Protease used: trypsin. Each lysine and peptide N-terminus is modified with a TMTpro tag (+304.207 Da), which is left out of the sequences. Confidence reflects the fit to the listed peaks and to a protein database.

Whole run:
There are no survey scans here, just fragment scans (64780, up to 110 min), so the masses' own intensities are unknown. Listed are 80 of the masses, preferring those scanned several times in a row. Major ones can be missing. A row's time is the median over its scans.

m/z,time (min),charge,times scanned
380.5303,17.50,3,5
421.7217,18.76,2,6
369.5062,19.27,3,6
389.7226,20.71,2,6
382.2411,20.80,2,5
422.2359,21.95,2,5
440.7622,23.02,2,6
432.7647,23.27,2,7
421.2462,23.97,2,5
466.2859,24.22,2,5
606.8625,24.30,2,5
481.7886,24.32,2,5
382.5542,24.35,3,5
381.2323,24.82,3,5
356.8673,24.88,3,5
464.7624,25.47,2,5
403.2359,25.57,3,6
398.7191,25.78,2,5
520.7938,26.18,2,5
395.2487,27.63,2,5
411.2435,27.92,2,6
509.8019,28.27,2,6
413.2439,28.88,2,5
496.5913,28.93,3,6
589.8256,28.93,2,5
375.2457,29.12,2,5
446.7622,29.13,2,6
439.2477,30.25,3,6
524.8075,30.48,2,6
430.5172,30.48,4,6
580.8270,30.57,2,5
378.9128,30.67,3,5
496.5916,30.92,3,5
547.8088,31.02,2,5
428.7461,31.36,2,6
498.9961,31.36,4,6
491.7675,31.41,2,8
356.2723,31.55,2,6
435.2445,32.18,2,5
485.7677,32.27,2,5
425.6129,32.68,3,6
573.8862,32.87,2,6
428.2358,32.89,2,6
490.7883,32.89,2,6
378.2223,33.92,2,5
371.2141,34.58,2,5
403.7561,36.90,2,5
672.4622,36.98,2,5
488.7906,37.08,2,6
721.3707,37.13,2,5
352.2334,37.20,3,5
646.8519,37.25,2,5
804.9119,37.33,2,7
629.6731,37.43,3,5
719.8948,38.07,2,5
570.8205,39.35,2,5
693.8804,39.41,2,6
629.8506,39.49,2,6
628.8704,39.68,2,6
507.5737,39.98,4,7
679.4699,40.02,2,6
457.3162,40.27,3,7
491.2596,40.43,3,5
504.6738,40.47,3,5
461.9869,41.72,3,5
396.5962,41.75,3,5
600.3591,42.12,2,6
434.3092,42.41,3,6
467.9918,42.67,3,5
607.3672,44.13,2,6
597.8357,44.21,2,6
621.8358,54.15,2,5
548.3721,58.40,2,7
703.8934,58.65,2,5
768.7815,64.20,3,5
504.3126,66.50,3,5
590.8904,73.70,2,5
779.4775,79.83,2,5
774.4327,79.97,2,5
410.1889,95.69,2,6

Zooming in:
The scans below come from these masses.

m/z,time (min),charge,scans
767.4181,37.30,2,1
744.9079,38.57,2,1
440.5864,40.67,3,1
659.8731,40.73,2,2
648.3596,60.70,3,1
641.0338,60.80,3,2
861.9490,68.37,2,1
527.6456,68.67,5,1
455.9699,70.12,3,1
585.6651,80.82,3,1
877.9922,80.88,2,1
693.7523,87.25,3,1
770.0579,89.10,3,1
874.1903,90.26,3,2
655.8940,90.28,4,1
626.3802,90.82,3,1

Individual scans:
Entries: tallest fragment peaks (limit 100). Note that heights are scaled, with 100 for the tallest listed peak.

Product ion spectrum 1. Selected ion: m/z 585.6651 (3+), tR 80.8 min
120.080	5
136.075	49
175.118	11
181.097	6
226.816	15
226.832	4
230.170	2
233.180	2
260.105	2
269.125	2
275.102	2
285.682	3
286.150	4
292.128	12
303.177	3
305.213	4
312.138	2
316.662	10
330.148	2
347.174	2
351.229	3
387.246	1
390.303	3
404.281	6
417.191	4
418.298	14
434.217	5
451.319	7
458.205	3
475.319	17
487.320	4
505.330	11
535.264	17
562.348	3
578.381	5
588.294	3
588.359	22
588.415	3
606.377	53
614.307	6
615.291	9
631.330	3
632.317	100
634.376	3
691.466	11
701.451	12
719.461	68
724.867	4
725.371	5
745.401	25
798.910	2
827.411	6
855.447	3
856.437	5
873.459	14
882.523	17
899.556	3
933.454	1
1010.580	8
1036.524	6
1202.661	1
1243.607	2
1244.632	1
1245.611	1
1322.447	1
Ion assignments: 175.118 [y1]; 303.177 [y2]; 434.217 [y3]; 535.264 [y4]; 632.317 [y5]; 316.662 [y5(2+)]; 745.401 [y6]; 873.459 [y7]; 1036.524 [y8]; 418.298 [b1]; 505.330 [b2]; 606.377 [b3]; 719.461 [b4]; 882.523 [b5]; 1010.580 [b6]; 286.150 [y2-NH3]; 417.191 [y3-NH3]; 614.307 [y5-H2O]; 615.291 [y5-NH3]; 855.447 [y7-H2O]; 856.437 [y7-NH3]; 487.320 [b2-H2O]; 701.451 [b4-H2O]; 390.303 [a1]; 578.381 [a3]; 691.466 [a4]; 260.105 [internal-MQ]; 292.128 [internal-YQ]; 312.138 [internal-PTM-H2O]; 330.148 [internal-PTM]; 458.205 [internal-PTMQ]; 136.075 [Y immonium]; 305.213 [tag ion]
Interpretation: LSTLYQLPTMQR 99%

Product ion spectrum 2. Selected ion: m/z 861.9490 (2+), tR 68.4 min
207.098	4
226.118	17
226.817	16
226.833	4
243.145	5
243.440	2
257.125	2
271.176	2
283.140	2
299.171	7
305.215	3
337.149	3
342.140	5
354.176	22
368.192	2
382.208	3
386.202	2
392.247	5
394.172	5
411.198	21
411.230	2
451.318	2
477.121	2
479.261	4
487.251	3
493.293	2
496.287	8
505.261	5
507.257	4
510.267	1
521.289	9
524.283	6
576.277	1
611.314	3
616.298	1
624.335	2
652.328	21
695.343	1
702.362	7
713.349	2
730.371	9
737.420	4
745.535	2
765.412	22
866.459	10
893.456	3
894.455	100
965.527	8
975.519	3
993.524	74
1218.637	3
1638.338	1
Ion assignments: 207.098 [y2]; 505.261 [y5]; 730.371 [y7]; 392.247 [b1]; 521.289 [b2]; 652.328 [b3]; 765.412 [b4]; 894.455 [b5]; 993.524 [b6]; 1218.637 [b8]; 487.251 [y5-H2O]; 616.298 [y6-NH3]; 713.349 [y7-NH3]; 975.519 [b6-H2O]; 493.293 [a2]; 624.335 [a3]; 737.420 [a4]; 866.459 [a5]; 965.527 [a6]; 226.118 [internal-PQ]; 257.125 [internal-QQ]; 299.171 [internal-QGI]; 354.176 [internal-PQQ]; 386.202 [internal-QGIS]; 411.198 [internal-PQQG]; 524.283 [internal-PQQGI]; 611.314 [internal-PQQGIS]; 305.215 [tag ion]
Interpretation: SEMLEVPQQGIST 99%

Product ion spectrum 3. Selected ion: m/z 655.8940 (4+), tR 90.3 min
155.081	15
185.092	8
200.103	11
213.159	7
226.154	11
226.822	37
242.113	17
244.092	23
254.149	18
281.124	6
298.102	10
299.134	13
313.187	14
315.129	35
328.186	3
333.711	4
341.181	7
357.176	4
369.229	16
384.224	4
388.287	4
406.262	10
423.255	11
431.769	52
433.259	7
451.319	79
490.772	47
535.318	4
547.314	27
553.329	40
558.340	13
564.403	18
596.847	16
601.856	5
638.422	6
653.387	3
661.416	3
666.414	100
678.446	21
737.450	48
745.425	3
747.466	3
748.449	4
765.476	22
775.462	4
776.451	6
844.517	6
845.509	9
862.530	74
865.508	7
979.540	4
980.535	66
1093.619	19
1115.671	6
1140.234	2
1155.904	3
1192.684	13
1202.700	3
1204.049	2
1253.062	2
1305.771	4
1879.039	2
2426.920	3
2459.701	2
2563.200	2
Ion assignments: 451.319 [y1]; 564.403 [y2]; 678.446 [y3]; 765.476 [y4]; 862.530 [y5]; 431.769 [y5(2+)]; 1115.671 [y8]; 558.340 [y8(2+)]; 1202.700 [y9]; 601.856 [y9(2+)]; 406.262 [b1]; 553.329 [b2]; 666.414 [b3]; 737.450 [b4]; 865.508 [b5]; 980.535 [b6]; 1093.619 [b7]; 1192.684 [b8]; 1305.771 [b9]; 661.416 [y3-NH3]; 747.466 [y4-H2O]; 748.449 [y4-NH3]; 844.517 [y5-H2O]; 845.509 [y5-NH3]; 423.255 [y5-NH3(2+)]; 535.318 [b2-H2O]; 638.422 [a3]; 155.081 [internal-PG]; 185.092 [internal-SP]; 200.103 [internal-AQ]; 213.159 [internal-LV]; 242.113 [internal-SPG]; 244.092 [internal-QD]; 254.149 [internal-PGV]; 281.124 [internal-PSN-H2O]; 299.134 [internal-PSN]; 313.187 [internal-IAQ]; 315.129 [internal-AQD]; 328.186 [internal-DLV]; 341.181 [internal-SPGV]; 357.176 [internal-QDL]
Interpretation: TFIAQDLVILSPGVPSNLK 99%

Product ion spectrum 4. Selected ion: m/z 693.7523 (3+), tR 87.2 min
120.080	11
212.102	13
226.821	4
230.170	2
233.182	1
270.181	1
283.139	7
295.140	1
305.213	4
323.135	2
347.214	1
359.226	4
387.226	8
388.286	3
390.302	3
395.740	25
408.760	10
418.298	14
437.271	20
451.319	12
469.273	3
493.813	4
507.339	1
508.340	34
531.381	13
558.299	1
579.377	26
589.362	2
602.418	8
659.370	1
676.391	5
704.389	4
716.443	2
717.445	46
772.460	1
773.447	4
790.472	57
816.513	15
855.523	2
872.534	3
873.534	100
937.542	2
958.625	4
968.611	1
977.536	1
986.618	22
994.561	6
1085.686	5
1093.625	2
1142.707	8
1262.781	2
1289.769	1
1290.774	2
Ion assignments: 451.319 [y1]; 508.340 [y2]; 579.377 [y3]; 347.214 [y4(2+)]; 790.472 [y5]; 395.740 [y5(2+)]; 937.542 [y6]; 469.273 [y6(2+)]; 994.561 [y7]; 1093.625 [y8]; 418.298 [b1]; 531.381 [b2]; 602.418 [b3]; 717.445 [b4]; 816.513 [b5]; 873.534 [b6]; 986.618 [b7]; 1085.686 [b8]; 1142.707 [b9]; 1289.769 [b10]; 676.391 [y4-NH3]; 773.447 [y5-NH3]; 387.226 [y5-NH3(2+)]; 977.536 [y7-NH3]; 855.523 [b6-H2O]; 968.611 [b7-H2O]; 390.302 [a1]; 958.625 [a7]; 212.102 [internal-PN]; 270.181 [internal-VGI]; 283.139 [internal-PNA]; 120.080 [F immonium]; 305.213 [tag ion]; 1290.774 [b10 13C]
Interpretation: LIADVGIVGFPNAGK 99%

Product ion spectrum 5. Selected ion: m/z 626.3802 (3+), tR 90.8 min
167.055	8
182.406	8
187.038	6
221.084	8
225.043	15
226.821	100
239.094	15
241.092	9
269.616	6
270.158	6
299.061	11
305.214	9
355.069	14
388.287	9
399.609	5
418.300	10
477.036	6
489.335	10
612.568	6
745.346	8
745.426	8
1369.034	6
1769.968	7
Ion assignments: no ion series assigned
Interpretation: unknown

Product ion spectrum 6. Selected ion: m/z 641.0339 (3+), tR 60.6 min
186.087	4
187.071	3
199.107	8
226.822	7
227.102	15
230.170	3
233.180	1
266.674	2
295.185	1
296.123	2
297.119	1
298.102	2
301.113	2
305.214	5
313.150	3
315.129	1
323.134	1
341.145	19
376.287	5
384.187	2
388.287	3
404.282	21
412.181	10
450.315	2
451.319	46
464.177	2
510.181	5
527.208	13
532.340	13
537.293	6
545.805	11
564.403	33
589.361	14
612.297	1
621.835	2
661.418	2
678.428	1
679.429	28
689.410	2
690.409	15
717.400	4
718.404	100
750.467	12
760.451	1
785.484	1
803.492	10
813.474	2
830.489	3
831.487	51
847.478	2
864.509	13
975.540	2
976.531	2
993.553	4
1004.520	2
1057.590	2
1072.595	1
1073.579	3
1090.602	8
Ion assignments: 451.319 [y1]; 564.403 [y2]; 679.429 [y3]; 750.467 [y4]; 864.509 [y5]; 993.553 [y6]; 1090.602 [y7]; 545.805 [y7(2+)]; 404.282 [b1]; 532.340 [b2]; 589.361 [b3]; 718.404 [b4]; 831.487 [b5]; 1057.590 [b7]; 661.418 [y3-H2O]; 847.478 [y5-NH3]; 975.540 [y6-H2O]; 976.531 [y6-NH3]; 1072.595 [y7-H2O]; 1073.579 [y7-NH3]; 537.293 [y7-NH3(2+)]; 813.474 [b5-H2O]; 376.287 [a1]; 690.409 [a4]; 803.492 [a5]; 186.087 [internal-QG]; 187.071 [internal-GE]; 199.107 [internal-PE-CO]; 227.102 [internal-PE]; 297.119 [internal-QGE-H2O]; 301.113 [internal-NAD]; 315.129 [internal-QGE]; 323.134 [internal-PEN-H2O]; 341.145 [internal-PEN]; 412.181 [internal-PENA]; 527.208 [internal-PENAD]; 305.214 [tag ion]
Interpretation: VQGEIPENADLK 99%

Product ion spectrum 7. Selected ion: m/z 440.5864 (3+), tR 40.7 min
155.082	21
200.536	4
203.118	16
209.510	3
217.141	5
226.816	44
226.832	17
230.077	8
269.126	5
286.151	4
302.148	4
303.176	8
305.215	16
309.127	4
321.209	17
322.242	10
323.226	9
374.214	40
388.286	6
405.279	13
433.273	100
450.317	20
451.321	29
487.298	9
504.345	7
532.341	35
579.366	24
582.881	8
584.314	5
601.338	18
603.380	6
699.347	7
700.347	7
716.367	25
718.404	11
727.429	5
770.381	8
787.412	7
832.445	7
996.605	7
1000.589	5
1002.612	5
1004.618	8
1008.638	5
Ion assignments: 303.176 [y2]; 374.214 [y3]; 487.298 [y4]; 601.338 [y5]; 716.367 [y6]; 787.412 [y7]; 433.273 [b1]; 532.341 [b2]; 603.380 [b3]; 718.404 [b4]; 832.445 [b5]; 286.151 [y2-NH3]; 584.314 [y5-NH3]; 699.347 [y6-NH3]; 770.381 [y7-NH3]; 405.279 [a1]; 504.345 [a2]; 230.077 [internal-DN]; 305.215 [tag ion]; 700.347 [y6-NH3 13C]
Interpretation: QVADNLAQR with an M+1 precursor 99%

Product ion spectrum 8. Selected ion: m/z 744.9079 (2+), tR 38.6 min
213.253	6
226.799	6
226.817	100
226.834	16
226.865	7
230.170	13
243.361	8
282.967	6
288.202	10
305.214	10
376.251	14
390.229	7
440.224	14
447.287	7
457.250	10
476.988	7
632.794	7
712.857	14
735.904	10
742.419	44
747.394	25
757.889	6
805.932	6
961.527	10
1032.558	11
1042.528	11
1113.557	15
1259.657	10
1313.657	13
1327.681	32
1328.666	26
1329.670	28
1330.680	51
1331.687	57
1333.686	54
Ion assignments: 457.250 [y5]; 742.419 [y8]; 1042.528 [y11]; 1113.557 [y12]; 376.251 [b1]; 447.287 [b2]; 747.394 [b5]; 961.527 [b7]; 1032.558 [b8]; 440.224 [y5-NH3]; 735.904 [p-H2O(2+)]; 305.214 [tag ion]
Interpretation: AAQGDITAPGGAR 90%

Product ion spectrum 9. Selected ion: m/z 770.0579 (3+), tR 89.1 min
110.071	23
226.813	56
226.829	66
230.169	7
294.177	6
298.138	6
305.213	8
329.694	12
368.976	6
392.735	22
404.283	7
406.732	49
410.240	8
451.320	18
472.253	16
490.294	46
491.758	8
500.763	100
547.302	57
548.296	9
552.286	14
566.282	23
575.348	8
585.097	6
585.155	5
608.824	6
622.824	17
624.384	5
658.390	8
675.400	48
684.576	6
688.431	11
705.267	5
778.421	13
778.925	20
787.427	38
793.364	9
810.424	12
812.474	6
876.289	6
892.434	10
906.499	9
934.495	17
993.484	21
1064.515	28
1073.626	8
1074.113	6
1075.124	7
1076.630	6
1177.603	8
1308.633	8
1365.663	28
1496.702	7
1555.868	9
Ion assignments: 547.302 [y5]; 793.364 [y7]; 892.434 [y8]; 993.484 [y9]; 1064.515 [y10]; 1177.603 [y11]; 1308.633 [y12]; 1365.663 [y13]; 1496.702 [y14]; 404.283 [b1]; 675.400 [b4]; 406.732 [b5(2+)]; 472.253 [b6(2+)]; 500.763 [b7(2+)]; 566.282 [b8(2+)]; 622.824 [b9(2+)]; 491.758 [b7-H2O(2+)]; 110.071 [H immonium]; 305.213 [tag ion]
Interpretation: VVGDHMGMLATVMN(+0.98)GLAMR 98%

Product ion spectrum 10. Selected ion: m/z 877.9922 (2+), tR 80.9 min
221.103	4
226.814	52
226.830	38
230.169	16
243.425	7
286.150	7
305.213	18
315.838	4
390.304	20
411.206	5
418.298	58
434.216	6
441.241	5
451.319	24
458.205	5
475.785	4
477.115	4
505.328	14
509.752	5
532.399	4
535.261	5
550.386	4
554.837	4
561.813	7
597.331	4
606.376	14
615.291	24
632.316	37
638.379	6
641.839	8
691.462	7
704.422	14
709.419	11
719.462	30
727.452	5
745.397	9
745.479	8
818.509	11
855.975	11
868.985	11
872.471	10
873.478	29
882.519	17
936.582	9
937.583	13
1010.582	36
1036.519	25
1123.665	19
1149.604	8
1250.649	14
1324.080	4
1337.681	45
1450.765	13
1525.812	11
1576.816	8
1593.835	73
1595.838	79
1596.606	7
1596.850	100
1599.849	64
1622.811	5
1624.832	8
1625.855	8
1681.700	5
The same neutral mass as scan 1, in a different charge state and at about the same time. The peaks in common include scan 1's b4, b5, b6, y3, y4, y5, y6 and y8.
Ion assignments: 434.216 [y3]; 535.261 [y4]; 632.316 [y5]; 745.397 [y6]; 1036.519 [y8]; 1149.604 [y9]; 1250.649 [y10]; 1337.681 [y11]; 418.298 [b1]; 505.328 [b2]; 606.376 [b3]; 719.462 [b4]; 882.519 [b5]; 1010.582 [b6]; 1123.665 [b7]; 286.150 [y2-NH3]; 615.291 [y5-NH3]; 390.304 [a1]; 691.462 [a4]; 868.985 [p-H2O(2+)]; 458.205 [internal-PTMQ]; 305.213 [tag ion]
Interpretation: LSTLYQLPTMQR 99%

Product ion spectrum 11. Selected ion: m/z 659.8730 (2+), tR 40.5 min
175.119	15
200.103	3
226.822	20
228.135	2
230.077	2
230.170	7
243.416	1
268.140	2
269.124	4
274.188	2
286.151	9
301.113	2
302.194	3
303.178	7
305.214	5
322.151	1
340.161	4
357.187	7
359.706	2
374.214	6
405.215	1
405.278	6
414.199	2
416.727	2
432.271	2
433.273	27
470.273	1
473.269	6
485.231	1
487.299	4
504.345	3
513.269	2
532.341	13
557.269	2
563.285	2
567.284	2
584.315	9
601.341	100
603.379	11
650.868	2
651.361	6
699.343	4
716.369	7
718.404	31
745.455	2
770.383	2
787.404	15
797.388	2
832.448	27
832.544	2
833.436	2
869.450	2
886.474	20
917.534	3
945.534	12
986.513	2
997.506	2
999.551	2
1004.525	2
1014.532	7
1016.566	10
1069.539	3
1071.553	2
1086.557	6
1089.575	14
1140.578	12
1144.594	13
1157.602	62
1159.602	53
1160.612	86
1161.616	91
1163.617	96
Ion assignments: 175.119 [y1]; 303.178 [y2]; 374.214 [y3]; 487.299 [y4]; 601.341 [y5]; 716.369 [y6]; 787.404 [y7]; 886.474 [y8]; 433.273 [b1]; 532.341 [b2]; 603.379 [b3]; 718.404 [b4]; 832.448 [b5]; 945.534 [b6]; 1016.566 [b7]; 286.151 [y2-NH3]; 357.187 [y3-NH3]; 470.273 [y4-NH3]; 584.315 [y5-NH3]; 699.343 [y6-NH3]; 770.383 [y7-NH3]; 869.450 [y8-NH3]; 999.551 [b7-NH3]; 405.278 [a1]; 504.345 [a2]; 917.534 [a6]; 650.868 [p-H2O(2+)]; 651.361 [p-NH3(2+)]; 301.113 [internal-ADN]; 414.199 [internal-ADNL]; 305.214 [tag ion]
Interpretation: QVADNLAQR 99%

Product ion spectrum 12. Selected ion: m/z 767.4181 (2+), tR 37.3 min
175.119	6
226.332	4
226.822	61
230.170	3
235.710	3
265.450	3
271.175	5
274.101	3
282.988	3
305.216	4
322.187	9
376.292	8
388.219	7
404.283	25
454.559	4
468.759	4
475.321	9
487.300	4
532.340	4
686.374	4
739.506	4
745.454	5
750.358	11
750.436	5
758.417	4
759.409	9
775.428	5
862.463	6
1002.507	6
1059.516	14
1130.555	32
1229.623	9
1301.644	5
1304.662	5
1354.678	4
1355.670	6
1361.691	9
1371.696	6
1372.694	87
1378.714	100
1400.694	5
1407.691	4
Ion assignments: 175.119 [y1]; 487.300 [y5]; 759.409 [y8]; 1002.507 [y11]; 1059.516 [y12]; 1130.555 [y13]; 404.283 [b1]; 475.321 [b2]; 532.340 [b3]; 775.428 [b6]; 862.463 [b7]; 271.175 [y2-NH3]; 1229.623 [b12-NH3]; 376.292 [a1]; 758.417 [p-H2O(2+)]; 305.216 [tag ion]
Interpretation: VAGGGESGQAGAIR 99%

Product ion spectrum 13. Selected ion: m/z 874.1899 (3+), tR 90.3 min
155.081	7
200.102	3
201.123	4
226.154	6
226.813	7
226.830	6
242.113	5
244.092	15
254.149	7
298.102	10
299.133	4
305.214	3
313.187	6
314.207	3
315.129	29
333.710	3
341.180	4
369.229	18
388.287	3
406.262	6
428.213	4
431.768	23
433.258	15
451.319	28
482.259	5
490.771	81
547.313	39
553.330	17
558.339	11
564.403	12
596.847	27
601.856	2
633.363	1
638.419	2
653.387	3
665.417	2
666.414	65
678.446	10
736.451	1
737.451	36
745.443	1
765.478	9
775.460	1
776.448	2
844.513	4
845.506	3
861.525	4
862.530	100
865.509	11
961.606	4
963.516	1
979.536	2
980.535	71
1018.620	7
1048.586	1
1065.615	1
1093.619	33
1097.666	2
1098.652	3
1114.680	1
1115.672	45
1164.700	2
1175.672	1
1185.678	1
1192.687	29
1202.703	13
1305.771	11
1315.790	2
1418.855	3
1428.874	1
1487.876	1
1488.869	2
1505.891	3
Same neutral mass as scan 3, at another charge and at about the same time. Recurring here: scan 3's y3, y4, y5, y5(2+), y8, y8(2+), y9 and y9(2+).
Ion assignments: 451.319 [y1]; 564.403 [y2]; 678.446 [y3]; 765.478 [y4]; 862.530 [y5]; 431.768 [y5(2+)]; 961.606 [y6]; 1018.620 [y7]; 1115.672 [y8]; 558.339 [y8(2+)]; 1202.703 [y9]; 601.856 [y9(2+)]; 1315.790 [y10]; 1428.874 [y11]; 406.262 [b1]; 553.330 [b2]; 666.414 [b3]; 737.451 [b4]; 865.509 [b5]; 980.535 [b6]; 1093.619 [b7]; 1192.687 [b8]; 1305.771 [b9]; 1418.855 [b10]; 1505.891 [b11]; 844.513 [y5-H2O]; 845.506 [y5-NH3]; 1097.666 [y8-H2O]; 1098.652 [y8-NH3]; 1185.678 [y9-NH3]; 963.516 [b6-NH3]; 1175.672 [b8-NH3]; 1487.876 [b11-H2O]; 1488.869 [b11-NH3]; 638.419 [a3]; 1164.700 [a8]; 155.081 [internal-PG]; 200.102 [internal-AQ]; 201.123 [internal-LS]; 242.113 [internal-SPG]; 244.092 [internal-QD]; 254.149 [internal-PGV]; 299.133 [internal-PSN]; 313.187 [internal-IAQ]; 314.207 [internal-ILS]; 315.129 [internal-AQD]; 341.180 [internal-SPGV]; 428.213 [internal-IAQD]; 305.214 [tag ion]
Interpretation: TFIAQDLVILSPGVPSNLK 99%

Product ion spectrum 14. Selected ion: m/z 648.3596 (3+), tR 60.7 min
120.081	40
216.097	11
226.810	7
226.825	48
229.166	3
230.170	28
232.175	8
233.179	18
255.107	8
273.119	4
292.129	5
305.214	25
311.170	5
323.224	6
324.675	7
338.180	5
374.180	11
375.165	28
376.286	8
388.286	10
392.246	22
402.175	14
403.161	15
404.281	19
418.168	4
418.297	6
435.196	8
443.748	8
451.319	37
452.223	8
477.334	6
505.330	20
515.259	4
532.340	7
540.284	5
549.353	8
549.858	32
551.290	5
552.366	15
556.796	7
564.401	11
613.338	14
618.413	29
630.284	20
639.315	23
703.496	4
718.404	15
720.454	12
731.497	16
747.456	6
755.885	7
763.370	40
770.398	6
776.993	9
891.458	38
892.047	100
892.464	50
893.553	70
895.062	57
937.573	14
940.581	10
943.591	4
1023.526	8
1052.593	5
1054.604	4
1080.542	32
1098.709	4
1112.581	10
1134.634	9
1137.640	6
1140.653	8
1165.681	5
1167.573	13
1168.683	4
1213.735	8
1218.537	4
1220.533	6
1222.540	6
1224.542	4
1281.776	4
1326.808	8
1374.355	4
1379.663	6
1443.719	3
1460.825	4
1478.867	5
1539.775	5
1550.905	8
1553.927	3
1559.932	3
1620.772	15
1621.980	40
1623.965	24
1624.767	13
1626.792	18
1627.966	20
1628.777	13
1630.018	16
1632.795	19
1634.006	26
Ion assignments: 451.319 [y1]; 564.401 [y2]; 443.748 [y5(2+)]; 1112.581 [y7]; 556.796 [y7(2+)]; 613.338 [y8(2+)]; 1539.775 [y11]; 770.398 [y11(2+)]; 404.281 [b1]; 532.340 [b2]; 718.404 [b4]; 1379.663 [b10]; 376.286 [a1]; 305.214 [tag ion]
Interpretation: VQGEIPENADLK + a sodium ion in place of a proton (+21.982 Da) (site open) 35%

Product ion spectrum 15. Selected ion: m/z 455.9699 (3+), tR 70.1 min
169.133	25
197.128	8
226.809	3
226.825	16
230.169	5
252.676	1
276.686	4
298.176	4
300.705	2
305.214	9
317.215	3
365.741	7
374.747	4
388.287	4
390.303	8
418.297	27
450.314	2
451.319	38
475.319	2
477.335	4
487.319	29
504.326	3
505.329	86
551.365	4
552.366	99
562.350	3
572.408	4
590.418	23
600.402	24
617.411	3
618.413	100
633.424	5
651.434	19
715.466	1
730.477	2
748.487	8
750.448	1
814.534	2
Ion assignments: 451.319 [y1]; 552.366 [y2]; 276.686 [y2(2+)]; 651.434 [y3]; 748.487 [y4]; 374.747 [y4(2+)]; 418.297 [b1]; 505.329 [b2]; 618.413 [b3]; 715.466 [b4]; 814.534 [b5]; 633.424 [y3-H2O]; 317.215 [y3-H2O(2+)]; 730.477 [y4-H2O]; 365.741 [y4-H2O(2+)]; 487.319 [b2-H2O]; 600.402 [b3-H2O]; 390.303 [a1]; 477.335 [a2]; 590.418 [a3]; 169.133 [internal-PV-CO]; 197.128 [internal-PV]; 298.176 [internal-SLP]; 305.214 [tag ion]
Interpretation: ISLPVTK 99%

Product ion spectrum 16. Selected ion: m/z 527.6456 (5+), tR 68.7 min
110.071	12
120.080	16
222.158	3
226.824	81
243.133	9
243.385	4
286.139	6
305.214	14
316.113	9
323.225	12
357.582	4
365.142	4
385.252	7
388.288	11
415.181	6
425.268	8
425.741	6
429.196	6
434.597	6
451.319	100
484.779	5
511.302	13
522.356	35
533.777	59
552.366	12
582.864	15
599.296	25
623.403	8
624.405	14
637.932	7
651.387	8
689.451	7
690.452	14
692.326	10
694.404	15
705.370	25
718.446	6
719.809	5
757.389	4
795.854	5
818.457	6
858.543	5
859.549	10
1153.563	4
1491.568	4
Ion assignments: no ion series assigned
Interpretation: no peptide assigned

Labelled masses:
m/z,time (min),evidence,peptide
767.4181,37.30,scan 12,VAGGGESGQAGAIR
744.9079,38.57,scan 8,AAQGDITAPGGAR
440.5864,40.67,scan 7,QVADNLAQR with an M+1 precursor
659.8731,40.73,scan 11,QVADNLAQR
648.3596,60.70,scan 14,VQGEIPENADLK with a sodium ion in place of a proton (+21.982 Da); the site is not settled (only a guess)
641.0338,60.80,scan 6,VQGEIPENADLK
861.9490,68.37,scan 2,SEMLEVPQQGIST
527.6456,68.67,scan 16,unlabelled
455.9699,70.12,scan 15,ISLPVTK
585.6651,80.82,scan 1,LSTLYQLPTMQR
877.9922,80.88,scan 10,LSTLYQLPTMQR
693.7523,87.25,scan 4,LIADVGIVGFPNAGK
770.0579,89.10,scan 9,VVGDHMGMLATVMN(+0.98)GLAMR
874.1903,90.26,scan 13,TFIAQDLVILSPGVPSNLK
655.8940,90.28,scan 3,TFIAQDLVILSPGVPSNLK
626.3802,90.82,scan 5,unlabelled